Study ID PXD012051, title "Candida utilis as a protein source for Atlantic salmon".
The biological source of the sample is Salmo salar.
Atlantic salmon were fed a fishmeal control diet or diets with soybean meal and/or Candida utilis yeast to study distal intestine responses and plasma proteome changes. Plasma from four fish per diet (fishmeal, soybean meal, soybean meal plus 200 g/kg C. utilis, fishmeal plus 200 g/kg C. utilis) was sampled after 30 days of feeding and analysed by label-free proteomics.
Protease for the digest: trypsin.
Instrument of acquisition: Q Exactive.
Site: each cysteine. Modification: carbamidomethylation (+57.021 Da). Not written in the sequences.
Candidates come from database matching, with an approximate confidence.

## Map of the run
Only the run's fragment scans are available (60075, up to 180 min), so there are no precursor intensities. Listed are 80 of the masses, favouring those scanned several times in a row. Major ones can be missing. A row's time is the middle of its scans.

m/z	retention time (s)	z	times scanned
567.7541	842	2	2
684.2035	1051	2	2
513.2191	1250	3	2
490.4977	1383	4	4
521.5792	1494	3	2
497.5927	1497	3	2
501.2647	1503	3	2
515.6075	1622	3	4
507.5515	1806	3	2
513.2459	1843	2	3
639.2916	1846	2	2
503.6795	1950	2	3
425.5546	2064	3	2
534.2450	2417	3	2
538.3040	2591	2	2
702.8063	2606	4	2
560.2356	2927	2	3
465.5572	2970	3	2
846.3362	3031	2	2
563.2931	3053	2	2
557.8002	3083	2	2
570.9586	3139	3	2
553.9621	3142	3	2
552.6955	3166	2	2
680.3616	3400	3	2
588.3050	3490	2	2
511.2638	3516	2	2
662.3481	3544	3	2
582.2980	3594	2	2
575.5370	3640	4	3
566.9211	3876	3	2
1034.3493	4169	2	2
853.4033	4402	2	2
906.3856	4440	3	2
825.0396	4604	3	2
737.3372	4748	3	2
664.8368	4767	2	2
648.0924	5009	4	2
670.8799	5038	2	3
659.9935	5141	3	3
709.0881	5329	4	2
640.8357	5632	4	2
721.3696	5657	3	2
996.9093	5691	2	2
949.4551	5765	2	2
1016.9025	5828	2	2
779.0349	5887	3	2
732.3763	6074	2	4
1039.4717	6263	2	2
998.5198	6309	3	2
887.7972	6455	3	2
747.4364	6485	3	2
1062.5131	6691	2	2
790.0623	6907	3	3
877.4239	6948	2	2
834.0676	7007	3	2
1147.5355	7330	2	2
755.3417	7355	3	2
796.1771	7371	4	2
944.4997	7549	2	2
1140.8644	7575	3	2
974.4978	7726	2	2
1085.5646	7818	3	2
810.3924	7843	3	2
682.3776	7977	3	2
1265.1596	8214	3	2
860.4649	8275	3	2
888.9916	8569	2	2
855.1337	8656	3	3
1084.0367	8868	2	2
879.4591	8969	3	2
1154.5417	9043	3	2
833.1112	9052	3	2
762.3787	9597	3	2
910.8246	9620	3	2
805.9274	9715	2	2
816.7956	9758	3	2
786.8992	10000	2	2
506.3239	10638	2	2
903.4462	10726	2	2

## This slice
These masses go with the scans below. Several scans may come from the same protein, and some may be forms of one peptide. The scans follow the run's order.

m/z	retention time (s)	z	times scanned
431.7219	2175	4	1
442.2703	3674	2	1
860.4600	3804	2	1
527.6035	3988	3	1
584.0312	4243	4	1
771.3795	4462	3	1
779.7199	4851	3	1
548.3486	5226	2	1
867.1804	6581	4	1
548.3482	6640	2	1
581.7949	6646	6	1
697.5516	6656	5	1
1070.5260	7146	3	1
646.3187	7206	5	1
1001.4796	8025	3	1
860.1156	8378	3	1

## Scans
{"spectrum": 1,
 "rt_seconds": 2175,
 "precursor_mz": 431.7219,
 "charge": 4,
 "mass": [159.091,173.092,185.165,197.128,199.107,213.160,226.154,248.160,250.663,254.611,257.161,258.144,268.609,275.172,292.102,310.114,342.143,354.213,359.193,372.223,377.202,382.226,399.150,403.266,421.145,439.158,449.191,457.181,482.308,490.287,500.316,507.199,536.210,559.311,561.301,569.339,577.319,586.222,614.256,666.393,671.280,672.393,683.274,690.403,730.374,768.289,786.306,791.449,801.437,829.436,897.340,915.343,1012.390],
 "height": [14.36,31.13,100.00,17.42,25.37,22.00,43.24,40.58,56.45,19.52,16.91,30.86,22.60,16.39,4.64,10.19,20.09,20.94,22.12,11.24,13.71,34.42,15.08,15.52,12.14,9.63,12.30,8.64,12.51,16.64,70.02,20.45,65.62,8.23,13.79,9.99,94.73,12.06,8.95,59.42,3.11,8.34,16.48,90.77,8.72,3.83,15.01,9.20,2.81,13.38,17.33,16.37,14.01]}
Assignments:
ion	m/z
y2	275.17
y3	403.27
y4	500.32
y4^2	250.66
y6	730.37
y7	829.44
b2	213.16
y2-H2O	257.16
y2-NH3	258.14
y4-H2O	482.31
a2	185.17
int GDH	310.11
int PKQ	354.21
int PEGD	399.15
int EGDH	439.16
int GDHF	457.18
int PEGDH	536.21
int PEGDHF	683.27
Call: VIPEGDHFVDDPKQK, 90%

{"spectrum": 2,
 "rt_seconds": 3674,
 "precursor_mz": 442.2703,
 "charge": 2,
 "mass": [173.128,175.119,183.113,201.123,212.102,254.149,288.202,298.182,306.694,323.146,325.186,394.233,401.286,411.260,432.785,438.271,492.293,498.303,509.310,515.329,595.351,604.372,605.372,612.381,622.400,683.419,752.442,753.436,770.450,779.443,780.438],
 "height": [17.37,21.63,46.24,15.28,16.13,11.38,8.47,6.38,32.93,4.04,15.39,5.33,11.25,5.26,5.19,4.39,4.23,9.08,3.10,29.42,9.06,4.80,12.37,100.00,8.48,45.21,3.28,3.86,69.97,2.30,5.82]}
Assignments:
ion	m/z
y1	175.12
y2	288.20
y3	401.29
y4	515.33
y5	612.38
y5^2	306.69
y6	683.42
y7	770.45
b2	201.12
y4-NH3	498.30
y5-NH3	595.35
y5-NH3^2	298.18
y7-H2O	752.44
b2-H2O	183.11
b3-H2O	254.15
a2	173.13
int PN	212.10
int PNL	325.19
int PNLL	438.27
Call: LSAPNLLR, 99%

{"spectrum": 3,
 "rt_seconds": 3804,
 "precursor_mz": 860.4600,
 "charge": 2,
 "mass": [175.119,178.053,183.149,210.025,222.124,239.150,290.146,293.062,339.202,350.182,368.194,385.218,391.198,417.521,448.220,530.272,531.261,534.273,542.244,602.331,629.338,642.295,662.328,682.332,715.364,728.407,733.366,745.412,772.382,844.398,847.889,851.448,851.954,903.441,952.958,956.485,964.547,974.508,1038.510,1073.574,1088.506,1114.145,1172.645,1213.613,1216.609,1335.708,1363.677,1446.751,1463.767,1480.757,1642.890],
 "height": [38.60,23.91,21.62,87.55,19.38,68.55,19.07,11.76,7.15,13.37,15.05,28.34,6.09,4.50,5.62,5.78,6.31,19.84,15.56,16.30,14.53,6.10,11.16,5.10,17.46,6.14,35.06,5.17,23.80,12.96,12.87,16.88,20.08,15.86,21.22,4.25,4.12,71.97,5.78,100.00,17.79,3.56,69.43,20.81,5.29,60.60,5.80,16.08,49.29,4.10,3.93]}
Assignments:
ion	m/z
y1	175.12
y2	290.15
y4	534.27
y5	662.33
y6	733.37
y8	974.51
y9	1073.57
y10	1172.65
y11	1335.71
y12	1463.77
b3	385.22
y7-NH3	844.40
y12-NH3	1446.75
b2-H2O	239.15
b3-NH3	368.19
b4-H2O	530.27
b4-NH3	531.26
b5-H2O	629.34
b6-H2O	728.41
precursor-NH3^2	851.95
int QYV	391.20
Call: QKQYVVLQAQFPDR, 99%

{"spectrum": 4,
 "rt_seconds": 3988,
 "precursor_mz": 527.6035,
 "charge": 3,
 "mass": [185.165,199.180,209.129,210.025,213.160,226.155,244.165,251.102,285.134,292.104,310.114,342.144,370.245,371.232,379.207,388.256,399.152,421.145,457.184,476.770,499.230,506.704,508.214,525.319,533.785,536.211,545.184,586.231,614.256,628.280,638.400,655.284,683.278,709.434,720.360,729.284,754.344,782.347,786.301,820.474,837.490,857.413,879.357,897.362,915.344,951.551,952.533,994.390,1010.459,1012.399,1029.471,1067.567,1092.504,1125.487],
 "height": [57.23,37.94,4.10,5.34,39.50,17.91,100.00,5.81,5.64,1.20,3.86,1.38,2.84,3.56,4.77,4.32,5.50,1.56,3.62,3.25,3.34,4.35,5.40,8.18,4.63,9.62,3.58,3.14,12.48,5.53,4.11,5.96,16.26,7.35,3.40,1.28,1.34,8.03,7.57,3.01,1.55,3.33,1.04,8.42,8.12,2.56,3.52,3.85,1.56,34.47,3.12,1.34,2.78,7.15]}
Assignments:
ion	m/z
y2	244.17
y6	720.36
y7	857.41
y9	1029.47
y11^2	628.28
b2	213.16
y2-H2O	226.16
y4-NH3	457.18
a2	185.17
int HF	285.13
int GDH	310.11
int PEGD	399.15
int DHFV	499.23
int PEGDH	536.21
int PEGDHF	683.28
Call: LVIPEGDHFVDDPK, 80%

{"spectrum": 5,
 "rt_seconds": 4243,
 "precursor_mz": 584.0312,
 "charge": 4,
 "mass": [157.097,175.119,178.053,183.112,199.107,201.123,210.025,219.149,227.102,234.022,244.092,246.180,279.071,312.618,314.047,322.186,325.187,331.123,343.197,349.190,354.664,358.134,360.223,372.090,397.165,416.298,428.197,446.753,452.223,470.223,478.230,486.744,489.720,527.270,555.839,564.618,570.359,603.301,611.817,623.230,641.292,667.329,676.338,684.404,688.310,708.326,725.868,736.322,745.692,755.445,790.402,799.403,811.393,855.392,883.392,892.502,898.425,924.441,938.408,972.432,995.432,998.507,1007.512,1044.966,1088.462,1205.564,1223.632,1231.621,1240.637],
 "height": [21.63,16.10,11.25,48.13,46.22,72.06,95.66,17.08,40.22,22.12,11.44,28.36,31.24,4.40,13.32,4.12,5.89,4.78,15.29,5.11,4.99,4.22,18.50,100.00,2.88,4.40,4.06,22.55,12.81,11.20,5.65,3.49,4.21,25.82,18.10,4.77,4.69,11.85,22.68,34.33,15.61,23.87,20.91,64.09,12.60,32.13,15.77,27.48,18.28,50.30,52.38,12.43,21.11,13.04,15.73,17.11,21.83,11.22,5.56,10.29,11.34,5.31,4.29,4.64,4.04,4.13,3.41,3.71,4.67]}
Assignments:
ion	m/z
y2	246.18
y3	360.22
y5	570.36
y7	684.40
y8	755.45
y9	892.50
y9^2	446.75
y10	1007.51
y12^2	611.82
y13^2	676.34
y14^2	725.87
y15^2	799.40
b2	157.10
b6	623.23
b7	736.32
b8	883.39
y3-NH3	343.20
y12-NH3^2	603.30
y13-H2O^2	667.33
y15-H2O^2	790.40
a7	708.33
a8	855.39
int PLN	325.19
int SQD	331.12
Call: VGSNENIFVESQDHAGGPLNVK + a sodium ion in place of a proton (+21.982 Da) (site open), 90%

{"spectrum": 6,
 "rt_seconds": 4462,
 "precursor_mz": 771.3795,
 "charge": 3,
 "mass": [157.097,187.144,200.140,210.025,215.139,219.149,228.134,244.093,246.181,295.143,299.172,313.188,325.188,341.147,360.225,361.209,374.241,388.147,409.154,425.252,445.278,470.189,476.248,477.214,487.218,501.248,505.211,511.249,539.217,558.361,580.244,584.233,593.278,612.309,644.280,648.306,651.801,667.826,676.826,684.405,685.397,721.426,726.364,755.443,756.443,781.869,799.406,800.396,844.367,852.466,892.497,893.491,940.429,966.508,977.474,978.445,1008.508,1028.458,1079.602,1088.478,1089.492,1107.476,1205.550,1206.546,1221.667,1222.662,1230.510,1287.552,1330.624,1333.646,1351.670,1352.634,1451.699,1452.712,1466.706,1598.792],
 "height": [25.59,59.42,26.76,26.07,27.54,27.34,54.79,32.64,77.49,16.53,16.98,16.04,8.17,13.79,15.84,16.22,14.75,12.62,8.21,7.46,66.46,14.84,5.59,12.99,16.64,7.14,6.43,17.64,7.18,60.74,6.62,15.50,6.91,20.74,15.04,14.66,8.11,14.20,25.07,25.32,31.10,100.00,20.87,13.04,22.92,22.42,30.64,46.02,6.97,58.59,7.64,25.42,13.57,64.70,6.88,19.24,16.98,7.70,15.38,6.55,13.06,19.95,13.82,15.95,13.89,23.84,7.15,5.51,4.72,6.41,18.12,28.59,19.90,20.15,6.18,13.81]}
Assignments:
ion	m/z
y2	246.18
y3	360.23
y7	684.41
y8	755.44
y9	892.50
y13	1351.67
y15^2	799.41
b2	157.10
b5	487.22
y13-H2O	1333.65
y13-NH3^2	667.83
b4-NH3	341.15
b5-NH3	470.19
b6-NH3	584.23
y8 13C	756.44
Call: VGSNENIFVESQDHAGGPLNVK isolated at M+1, 20%; alternatively VGSNENIFVESQ[Deamidated]DHAGGPLNVK, 15%; alternatively VGSNENIFVESQDHAGGPLN[Deamidated]VK, 10%

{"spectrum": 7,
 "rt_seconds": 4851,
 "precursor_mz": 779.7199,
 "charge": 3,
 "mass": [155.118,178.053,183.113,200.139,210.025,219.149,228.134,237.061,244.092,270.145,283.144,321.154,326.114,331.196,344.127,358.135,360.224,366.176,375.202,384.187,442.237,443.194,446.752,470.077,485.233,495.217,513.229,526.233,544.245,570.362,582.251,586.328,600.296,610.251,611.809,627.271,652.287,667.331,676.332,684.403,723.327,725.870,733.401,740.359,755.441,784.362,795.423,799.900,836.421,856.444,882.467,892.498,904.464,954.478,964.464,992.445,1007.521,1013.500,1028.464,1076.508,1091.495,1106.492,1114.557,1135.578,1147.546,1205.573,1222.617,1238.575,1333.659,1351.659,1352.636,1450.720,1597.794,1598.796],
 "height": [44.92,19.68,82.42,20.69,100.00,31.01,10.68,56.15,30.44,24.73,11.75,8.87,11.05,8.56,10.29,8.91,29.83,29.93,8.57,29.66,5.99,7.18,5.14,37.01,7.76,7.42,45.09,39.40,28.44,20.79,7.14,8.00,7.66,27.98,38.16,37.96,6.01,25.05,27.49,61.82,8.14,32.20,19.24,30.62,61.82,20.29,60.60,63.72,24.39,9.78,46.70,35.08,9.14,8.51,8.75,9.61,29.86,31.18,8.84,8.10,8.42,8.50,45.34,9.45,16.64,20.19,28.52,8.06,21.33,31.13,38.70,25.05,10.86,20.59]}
Compared with scan 5, this peptide measures about 4.04 Da heavier. The peaks in common include scan 5's y7, y8, y9, y9^2, y10, y12^2, y13^2 and y14^2. Moved by the same mass: that scan's b6 to 627.27, b7 to 740.36.
Assignments:
ion	m/z
y3	360.22
y5	570.36
y7	684.40
y8	755.44
y9	892.50
y9^2	446.75
y10	1007.52
y11	1135.58
y12	1222.62
y12^2	611.81
y13	1351.66
y13^2	676.33
y14	1450.72
y14^2	725.87
y15	1597.79
b2	183.11
b3	270.15
b4	384.19
b5	513.23
b6	627.27
b7	740.36
y13-H2O	1333.66
y13-H2O^2	667.33
b4-H2O	366.18
b5-H2O	495.22
b6-NH3	610.25
b7-NH3	723.33
a2	155.12
a5	485.23
int NI-CO	200.14
int NI	228.13
int NE	244.09
int NEN	358.14
int NIF	375.20
y15 13C	1598.80
Call: [Delta:H(2)C(2)]-VGSNENIFVESQDHAGGPLNVK, 90%

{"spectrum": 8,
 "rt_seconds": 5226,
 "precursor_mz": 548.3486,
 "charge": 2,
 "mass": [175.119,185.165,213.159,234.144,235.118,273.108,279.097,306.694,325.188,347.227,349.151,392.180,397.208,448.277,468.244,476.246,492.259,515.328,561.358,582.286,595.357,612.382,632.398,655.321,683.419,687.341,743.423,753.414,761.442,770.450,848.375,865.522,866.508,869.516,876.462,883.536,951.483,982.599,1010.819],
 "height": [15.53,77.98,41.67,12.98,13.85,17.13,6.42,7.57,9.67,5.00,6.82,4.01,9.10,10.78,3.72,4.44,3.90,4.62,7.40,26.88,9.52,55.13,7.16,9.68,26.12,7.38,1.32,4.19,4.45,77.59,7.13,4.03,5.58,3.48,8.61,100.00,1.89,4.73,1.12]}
Compared with scan 2, this peptide measures about 212.16 Da heavier. The peaks in common include scan 2's y1, y4, y5, y5^2, y6 and y7.
Assignments:
ion	m/z
y1	175.12
y4	515.33
y5	612.38
y5^2	306.69
y6	683.42
y7	770.45
y8	883.54
y9	982.60
b2	213.16
y5-NH3	595.36
y8-H2O	865.52
y8-NH3	866.51
a2	185.17
int PNL	325.19
Call: LVLSAPNLLR, 99%

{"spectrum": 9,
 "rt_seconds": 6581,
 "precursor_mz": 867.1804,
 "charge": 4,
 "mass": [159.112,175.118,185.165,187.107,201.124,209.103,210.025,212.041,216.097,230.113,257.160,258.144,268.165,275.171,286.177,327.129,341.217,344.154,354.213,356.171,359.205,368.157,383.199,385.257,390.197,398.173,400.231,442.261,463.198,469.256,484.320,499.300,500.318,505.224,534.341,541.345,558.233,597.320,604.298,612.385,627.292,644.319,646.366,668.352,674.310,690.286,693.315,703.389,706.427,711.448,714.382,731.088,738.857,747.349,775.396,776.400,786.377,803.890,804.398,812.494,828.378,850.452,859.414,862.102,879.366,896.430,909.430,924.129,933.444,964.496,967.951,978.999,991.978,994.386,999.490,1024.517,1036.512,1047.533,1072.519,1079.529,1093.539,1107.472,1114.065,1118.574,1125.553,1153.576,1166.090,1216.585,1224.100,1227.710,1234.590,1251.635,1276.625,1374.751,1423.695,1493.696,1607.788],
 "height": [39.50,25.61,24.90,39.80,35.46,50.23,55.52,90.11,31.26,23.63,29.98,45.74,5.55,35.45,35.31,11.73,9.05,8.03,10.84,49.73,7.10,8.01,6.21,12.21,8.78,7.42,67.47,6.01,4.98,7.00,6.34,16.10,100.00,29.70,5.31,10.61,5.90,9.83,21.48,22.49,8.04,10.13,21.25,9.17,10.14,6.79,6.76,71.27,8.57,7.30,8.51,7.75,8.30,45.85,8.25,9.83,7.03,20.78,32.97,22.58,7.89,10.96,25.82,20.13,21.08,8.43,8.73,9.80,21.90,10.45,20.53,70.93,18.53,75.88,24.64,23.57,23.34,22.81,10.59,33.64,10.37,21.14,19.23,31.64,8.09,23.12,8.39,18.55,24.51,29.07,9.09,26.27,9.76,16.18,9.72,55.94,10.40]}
Assignments:
ion	m/z
y2	275.17
y4	500.32
y13	1493.70
y13^2	747.35
y14^2	803.89
y18^2	1024.52
y20^2	1125.55
b2	187.11
b3	286.18
b11	1216.59
y2-H2O	257.16
y2-NH3	258.14
y3-H2O	385.26
y5-H2O	597.32
b3-H2O	268.17
a2	159.11
int QLV	341.22
int PKQ	354.21
int TQLV	442.26
y14^2 13C	804.40
Call: SVVLDQANNFQAMTQLVIPEGD[Dehydrated]HFVDDPKQK, 10%; alternatively SVVLDQANNFQAMTQLVIPEGDHFVD[Dehydrated]DPKQK, 10%; alternatively SVVLDQANNFQAMTQLVIPEGDHFVDD[Dehydrated]PKQK, 10%
These differ only in where the modification sits.

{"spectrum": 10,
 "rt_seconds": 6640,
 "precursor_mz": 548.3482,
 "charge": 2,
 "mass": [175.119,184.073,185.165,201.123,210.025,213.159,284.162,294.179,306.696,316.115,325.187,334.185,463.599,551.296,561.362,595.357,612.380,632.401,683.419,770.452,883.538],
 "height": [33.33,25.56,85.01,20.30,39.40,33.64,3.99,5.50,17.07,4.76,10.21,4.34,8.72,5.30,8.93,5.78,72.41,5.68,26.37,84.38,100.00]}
Same precursor as scan 8, but 24 min later. Shared peaks include scan 8's b2, y1, y5, y5^2, y6, y7 and y8.
Assignments:
ion	m/z
y1	175.12
y5	612.38
y5^2	306.70
y6	683.42
y7	770.45
y8	883.54
b2	213.16
y5-NH3	595.36
a2	185.17
int LS	201.12
int PNL	325.19
Call: LVLSAPNLLR, 99%

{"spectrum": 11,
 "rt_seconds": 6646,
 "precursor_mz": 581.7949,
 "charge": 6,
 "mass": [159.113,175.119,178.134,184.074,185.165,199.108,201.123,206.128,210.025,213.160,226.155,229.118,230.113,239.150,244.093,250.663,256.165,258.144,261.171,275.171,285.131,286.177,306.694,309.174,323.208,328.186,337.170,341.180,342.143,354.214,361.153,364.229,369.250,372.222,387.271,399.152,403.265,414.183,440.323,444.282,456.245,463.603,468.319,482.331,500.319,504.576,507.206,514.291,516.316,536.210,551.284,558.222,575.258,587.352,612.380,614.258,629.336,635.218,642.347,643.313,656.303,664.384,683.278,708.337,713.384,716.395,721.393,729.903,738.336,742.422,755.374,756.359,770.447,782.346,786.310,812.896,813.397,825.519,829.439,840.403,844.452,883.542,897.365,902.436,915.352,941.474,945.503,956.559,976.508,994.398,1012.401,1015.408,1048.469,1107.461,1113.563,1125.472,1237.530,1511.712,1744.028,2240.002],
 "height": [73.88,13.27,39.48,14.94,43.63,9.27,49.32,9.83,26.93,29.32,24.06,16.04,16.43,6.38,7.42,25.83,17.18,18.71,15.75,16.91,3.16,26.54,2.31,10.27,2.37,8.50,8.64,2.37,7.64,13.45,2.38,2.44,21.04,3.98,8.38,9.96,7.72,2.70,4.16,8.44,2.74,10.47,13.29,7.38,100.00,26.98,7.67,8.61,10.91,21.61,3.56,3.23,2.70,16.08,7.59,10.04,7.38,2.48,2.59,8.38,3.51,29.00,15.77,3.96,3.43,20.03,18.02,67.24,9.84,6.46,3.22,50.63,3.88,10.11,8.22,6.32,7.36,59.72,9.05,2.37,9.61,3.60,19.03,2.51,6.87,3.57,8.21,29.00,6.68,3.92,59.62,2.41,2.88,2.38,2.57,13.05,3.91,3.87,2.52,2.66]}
Assignments:
ion	m/z
y2	275.17
y3	403.27
y4	500.32
y4^2	250.66
y7	829.44
y8	976.51
y9	1113.56
y11^2	643.31
y13	1511.71
y13^2	756.36
y13^3	504.58
y14^2	812.90
b3	286.18
b5	514.29
b6	642.35
b7	713.38
b9	941.47
y2-NH3	258.14
a2	159.11
int VLD	328.19
int DPK	341.18
int PKQ	354.21
int MTQ	361.15
int PEGD	399.15
int VLDQ	456.25
int PEGDH	536.21
int PEGDHF	683.28
y14^2 13C	813.40
Call: SVVLDQANNFQAMTQLVIPEGDHFVDDPKQK isolated at M+2, 85%

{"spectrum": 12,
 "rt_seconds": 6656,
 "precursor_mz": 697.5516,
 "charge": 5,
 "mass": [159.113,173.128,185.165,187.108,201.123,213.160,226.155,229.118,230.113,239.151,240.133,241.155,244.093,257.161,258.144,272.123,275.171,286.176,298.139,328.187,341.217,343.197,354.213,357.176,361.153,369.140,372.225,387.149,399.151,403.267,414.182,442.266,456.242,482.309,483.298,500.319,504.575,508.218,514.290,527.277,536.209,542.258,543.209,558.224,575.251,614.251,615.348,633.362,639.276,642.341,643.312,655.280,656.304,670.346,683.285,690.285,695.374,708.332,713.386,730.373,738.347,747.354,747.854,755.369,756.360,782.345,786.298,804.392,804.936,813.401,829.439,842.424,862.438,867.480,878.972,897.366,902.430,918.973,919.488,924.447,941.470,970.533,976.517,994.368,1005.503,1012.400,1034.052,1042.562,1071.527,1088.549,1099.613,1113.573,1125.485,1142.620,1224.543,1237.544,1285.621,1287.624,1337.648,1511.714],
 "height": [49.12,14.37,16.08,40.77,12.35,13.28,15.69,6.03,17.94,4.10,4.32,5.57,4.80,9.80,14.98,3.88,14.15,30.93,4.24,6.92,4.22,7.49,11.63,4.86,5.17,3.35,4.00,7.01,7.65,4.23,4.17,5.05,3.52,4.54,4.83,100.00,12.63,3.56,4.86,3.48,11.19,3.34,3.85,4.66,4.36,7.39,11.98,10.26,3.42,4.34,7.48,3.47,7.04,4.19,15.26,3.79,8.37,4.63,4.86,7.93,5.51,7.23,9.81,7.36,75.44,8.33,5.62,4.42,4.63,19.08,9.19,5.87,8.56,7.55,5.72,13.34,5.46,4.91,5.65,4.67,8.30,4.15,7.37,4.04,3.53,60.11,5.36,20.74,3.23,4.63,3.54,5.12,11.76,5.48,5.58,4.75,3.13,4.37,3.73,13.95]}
Against scan 1, this peptide measures about 1759.86 Da heavier. The peaks in common include that scan's y2, y3, y4, y6 and y7.
Assignments:
ion	m/z
y2	275.17
y3	403.27
y4	500.32
y5	615.35
y6	730.37
y7	829.44
y8	976.52
y9	1113.57
y11	1285.62
y11^2	643.31
y13	1511.71
y13^2	756.36
y13^3	504.58
y15^2	862.44
y16^2	918.97
y24^3	924.45
b2	187.11
b3	286.18
b5	514.29
b6	642.34
b7	713.39
b9	941.47
b10	1088.55
b12	1287.62
y2-H2O	257.16
y2-NH3	258.14
y4-H2O	482.31
y4-NH3	483.30
y6-NH3^2	357.18
y13-H2O^2	747.35
y13-NH3^2	747.85
y14-NH3^2	804.39
b7-H2O	695.37
b10-NH3	1071.53
a2	159.11
int VL-CO	185.17
int LD-CO	201.12
int VL	213.16
int PK	226.16
int LD	229.12
int TQ	230.11
int DQ	244.09
int VLD	328.19
int QLV	341.22
int TQL	343.20
int PKQ	354.21
int MTQ	361.15
int PEGD	399.15
int TQLV	442.27
int VLDQ	456.24
int PEGDH	536.21
Call: SVVLDQANNFQAMTQLVIPEGDHFVDDPKQK, 99%

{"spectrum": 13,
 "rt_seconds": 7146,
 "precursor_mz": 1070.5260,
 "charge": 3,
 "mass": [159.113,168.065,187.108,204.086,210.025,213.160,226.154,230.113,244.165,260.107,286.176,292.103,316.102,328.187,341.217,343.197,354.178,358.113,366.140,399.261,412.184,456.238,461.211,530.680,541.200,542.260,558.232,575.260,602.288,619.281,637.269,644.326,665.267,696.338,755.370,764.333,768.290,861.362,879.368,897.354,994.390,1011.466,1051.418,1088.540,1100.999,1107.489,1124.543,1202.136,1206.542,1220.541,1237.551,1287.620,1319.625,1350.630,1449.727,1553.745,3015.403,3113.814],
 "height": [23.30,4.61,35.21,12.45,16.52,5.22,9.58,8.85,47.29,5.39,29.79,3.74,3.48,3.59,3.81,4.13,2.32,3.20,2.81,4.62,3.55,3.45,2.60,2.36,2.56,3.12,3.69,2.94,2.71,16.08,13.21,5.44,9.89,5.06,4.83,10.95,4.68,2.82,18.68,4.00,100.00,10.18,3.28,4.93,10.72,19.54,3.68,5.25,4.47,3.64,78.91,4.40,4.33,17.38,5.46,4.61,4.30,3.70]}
Assignments:
ion	m/z
y2	244.17
y9	1011.47
y11	1237.55
y11^2	619.28
y12	1350.63
b2	187.11
b3	286.18
b4	399.26
b10	1088.54
b12	1287.62
y2-H2O	226.15
b24-NH3^2	1319.63
a2	159.11
int VL	213.16
int TQ	230.11
int VLD	328.19
int QLV	341.22
int TQL	343.20
int NFQA	461.21
Call: SVVLDQANNFQAMTQLVIPEGDHFVD[Dehydrated]DPK, 10%; alternatively SVVLDQANNFQAMTQLVIPEGDHFVDD[Dehydrated]PK, 10%; alternatively SVVLDQANNFQAMTQLVIPEGD[Dehydrated]HFVDDPK, 10%
These differ only in where the modification sits.

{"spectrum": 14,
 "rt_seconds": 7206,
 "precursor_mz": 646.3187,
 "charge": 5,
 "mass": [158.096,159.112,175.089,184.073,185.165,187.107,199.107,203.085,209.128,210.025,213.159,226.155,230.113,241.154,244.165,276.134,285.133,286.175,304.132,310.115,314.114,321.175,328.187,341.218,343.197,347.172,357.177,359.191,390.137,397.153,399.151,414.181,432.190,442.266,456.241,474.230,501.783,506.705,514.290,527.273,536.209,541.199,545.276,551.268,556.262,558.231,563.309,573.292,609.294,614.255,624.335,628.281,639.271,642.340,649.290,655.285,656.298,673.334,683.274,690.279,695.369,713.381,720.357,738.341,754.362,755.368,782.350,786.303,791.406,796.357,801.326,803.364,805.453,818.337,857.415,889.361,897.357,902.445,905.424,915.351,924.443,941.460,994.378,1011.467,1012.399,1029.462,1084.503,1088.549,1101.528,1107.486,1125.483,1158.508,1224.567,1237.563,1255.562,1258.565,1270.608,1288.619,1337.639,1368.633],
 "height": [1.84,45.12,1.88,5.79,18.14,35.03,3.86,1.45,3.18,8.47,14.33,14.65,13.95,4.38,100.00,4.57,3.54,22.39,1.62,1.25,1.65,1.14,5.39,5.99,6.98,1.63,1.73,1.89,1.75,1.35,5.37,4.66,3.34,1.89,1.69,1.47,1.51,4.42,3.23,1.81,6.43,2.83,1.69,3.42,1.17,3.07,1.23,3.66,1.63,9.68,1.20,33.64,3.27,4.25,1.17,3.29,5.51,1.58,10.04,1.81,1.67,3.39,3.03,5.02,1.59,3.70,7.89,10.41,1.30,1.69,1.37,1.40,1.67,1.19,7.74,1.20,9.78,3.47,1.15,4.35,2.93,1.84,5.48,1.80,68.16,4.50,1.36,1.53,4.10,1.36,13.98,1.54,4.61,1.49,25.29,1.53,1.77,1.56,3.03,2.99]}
Against scan 12, the neutral mass is about 256.16 Da lighter. The peaks in common include scan 12's b2, b3, b5, b6, b7, b9 and b10. Shifted by that mass: that scan's y5 to 359.19 (y3 here), y8 to 720.36 (y6 here), y9 to 857.42 (y7 here), y11 to 1029.46 (y9 here), y13 to 1255.56 (y11 here).
Assignments:
ion	m/z
y2	244.17
y3	359.19
y5	573.29
y6	720.36
y7	857.42
y9	1029.46
y10	1158.51
y11	1255.56
y11^2	628.28
y12	1368.63
y24^3	905.42
b2	187.11
b3	286.18
b5	514.29
b6	642.34
b7	713.38
b9	941.46
b10	1088.55
y2-H2O	226.16
y5-NH3	556.26
y9-H2O	1011.47
y11-H2O	1237.56
b6-H2O	624.34
b7-H2O	695.37
b9-NH3	924.44
b12-NH3	1270.61
a2	159.11
int AM-CO	175.09
int VL-CO	185.17
int AM	203.09
int VL	213.16
int TQ	230.11
int FQ	276.13
int HF	285.13
int AMT	304.13
int GDH	310.12
int VLD	328.19
int QLV	341.22
int TQL	343.20
int FQA	347.17
int LDQ	357.18
int PEGD	399.15
int QAMT	432.19
int TQLV	442.27
int VLDQ	456.24
int PEGDH	536.21
int PEGDHF	683.27
Call: SVVLDQANNFQAMTQLVIPEGDHFVDDPK, 99%

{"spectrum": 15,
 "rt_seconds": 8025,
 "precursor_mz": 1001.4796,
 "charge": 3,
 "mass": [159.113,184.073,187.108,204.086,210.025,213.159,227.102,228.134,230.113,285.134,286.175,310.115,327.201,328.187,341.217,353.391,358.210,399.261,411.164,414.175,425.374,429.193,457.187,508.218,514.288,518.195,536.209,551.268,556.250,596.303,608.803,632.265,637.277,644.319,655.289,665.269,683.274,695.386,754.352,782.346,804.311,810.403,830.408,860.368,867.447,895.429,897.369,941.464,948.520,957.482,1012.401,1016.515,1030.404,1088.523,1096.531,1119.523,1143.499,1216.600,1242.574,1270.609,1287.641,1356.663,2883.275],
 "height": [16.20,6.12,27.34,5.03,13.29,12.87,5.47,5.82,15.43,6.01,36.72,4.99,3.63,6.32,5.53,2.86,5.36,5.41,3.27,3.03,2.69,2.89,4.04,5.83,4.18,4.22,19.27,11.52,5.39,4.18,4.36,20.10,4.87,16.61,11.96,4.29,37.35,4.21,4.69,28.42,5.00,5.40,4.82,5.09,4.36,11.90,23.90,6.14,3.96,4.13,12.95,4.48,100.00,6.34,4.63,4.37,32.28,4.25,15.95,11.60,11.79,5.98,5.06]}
Relative to scan 14, the neutral mass is about 225.14 Da lighter. Recurring here: scan 14's b2, b3, b5 and b9. Shifted by that mass: scan 14's y7 to 632.27 (y5 here), y9 to 804.31 (y7 here), y11 to 1030.40 (y9 here), y12 to 1143.50 (y10 here).
Assignments:
ion	m/z
y5	632.27
y7	804.31
y9	1030.40
y10	1143.50
y11	1242.57
b2	187.11
b3	286.18
b4	399.26
b5	514.29
b9	941.46
b10	1088.52
b11	1216.60
b12	1287.64
y9-H2O	1012.40
b7-H2O	695.39
b8-NH3	810.40
b12-NH3	1270.61
a2	159.11
int VL	213.16
int PE	227.10
int TQ	230.11
int HF	285.13
int GDH	310.12
int VLD	328.19
int QLV	341.22
int PEGDH	536.21
int PEGDHF	683.27
Call: SVVLDQANNFQAMTQLVIPEGDHFVDD, 99%

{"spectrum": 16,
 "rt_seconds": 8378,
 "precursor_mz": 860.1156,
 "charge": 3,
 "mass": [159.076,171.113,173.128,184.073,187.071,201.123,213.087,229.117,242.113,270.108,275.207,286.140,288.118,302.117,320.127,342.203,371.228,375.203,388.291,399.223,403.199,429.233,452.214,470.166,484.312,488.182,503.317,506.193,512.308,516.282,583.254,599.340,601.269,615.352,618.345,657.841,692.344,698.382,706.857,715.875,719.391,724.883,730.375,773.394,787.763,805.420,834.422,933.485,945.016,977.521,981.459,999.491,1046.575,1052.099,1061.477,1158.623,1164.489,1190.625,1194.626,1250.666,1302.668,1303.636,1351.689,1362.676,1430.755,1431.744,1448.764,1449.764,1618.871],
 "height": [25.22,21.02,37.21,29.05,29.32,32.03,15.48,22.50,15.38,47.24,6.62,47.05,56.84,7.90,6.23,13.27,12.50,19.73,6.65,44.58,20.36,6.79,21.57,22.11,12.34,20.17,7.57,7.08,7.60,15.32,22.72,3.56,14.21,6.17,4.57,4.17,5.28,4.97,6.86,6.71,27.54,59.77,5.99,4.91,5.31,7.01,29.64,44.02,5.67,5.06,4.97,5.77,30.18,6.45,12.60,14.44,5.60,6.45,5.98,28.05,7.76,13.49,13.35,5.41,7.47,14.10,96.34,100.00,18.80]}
Assignments:
ion	m/z
y2	275.21
y3	388.29
y4	503.32
y5	618.35
y6	719.39
y7	834.42
y8	933.49
y9	1046.58
y11	1250.67
y12	1351.69
y13	1448.76
y13^2	724.88
y15	1618.87
b2	187.07
b3	288.12
b5	506.19
y13-H2O	1430.76
y13-NH3	1431.74
y13-H2O^2	715.88
b3-H2O	270.11
b5-H2O	488.18
b6-H2O	601.27
b10-H2O	999.49
a2	159.08
int IG	171.11
int SI-CO	173.13
int SI	201.12
int LD	229.12
int DIG	286.14
int TMS-H2O	302.12
int TMS	320.13
int ILD	342.20
int LDIG	399.22
int PTGF	403.20
int SILD	429.23
int PTGFI	516.28
int PTGFIV	615.35
y13 13C	1449.76
Call: DATMSILDIGLPTGFIVDTDDLKK, 99%

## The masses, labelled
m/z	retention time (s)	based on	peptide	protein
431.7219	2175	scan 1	VIPEGDHFVDDPKQK	Complement C3 (A0A1S3QRL5)
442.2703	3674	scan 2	LSAPNLLR	Complement C3 (A0A1S3QRL5)
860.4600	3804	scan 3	QKQYVVLQAQFPDR	Complement C3 (A0A1S3QRL5)
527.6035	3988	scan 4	LVIPEGDHFVDDPK (uncertain)	Complement C3 (A0A1S3QRL5), if the peptide is right
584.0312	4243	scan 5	VGSNENIFVESQDHAGGPLNVK plus a sodium ion in place of a proton (+21.982 Da), site not determined	Complement C3 (A0A1S3QRL5)
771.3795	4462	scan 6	VGSNENIFVESQDHAGGPLNVK isolated at M+1 (only a guess)	Complement C3 (A0A1S3QRL5), if the peptide is right
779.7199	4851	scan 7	[Delta:H(2)C(2)]-VGSNENIFVESQDHAGGPLNVK	Complement C3 (A0A1S3QRL5)
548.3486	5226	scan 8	LVLSAPNLLR	Complement C3 (A0A1S3QRL5)
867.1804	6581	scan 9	SVVLDQANNFQAMTQLVIPEGD[Dehydrated]HFVDDPKQK (only a guess)	Complement C3 (A0A1S3QRL5), if the peptide is right
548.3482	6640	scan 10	LVLSAPNLLR	Complement C3 (A0A1S3QRL5)
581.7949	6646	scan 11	SVVLDQANNFQAMTQLVIPEGDHFVDDPKQK isolated at M+2	Complement C3 (A0A1S3QRL5)
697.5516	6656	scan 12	SVVLDQANNFQAMTQLVIPEGDHFVDDPKQK	Complement C3 (A0A1S3QRL5)
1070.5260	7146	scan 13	SVVLDQANNFQAMTQLVIPEGDHFVD[Dehydrated]DPK (only a guess)	Complement C3 (A0A1S3QRL5), if the peptide is right
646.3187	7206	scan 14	SVVLDQANNFQAMTQLVIPEGDHFVDDPK	Complement C3 (A0A1S3QRL5)
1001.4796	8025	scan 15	SVVLDQANNFQAMTQLVIPEGDHFVDD	Complement C3 (A0A1S3QRL5)
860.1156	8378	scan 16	DATMSILDIGLPTGFIVDTDDLKK	a variant or close relative of Complement C3 (A0A1S3QRL5)

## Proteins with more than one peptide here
- Scans 1, 2, 3, 5, 7, 8, 10, 11, 12, 14, 15 and 16: 9 peptides of Complement C3 (LOC106595495, A0A1S3QRL5) or of its close relatives. Scans 4, 6, 9 and 13 may belong here too.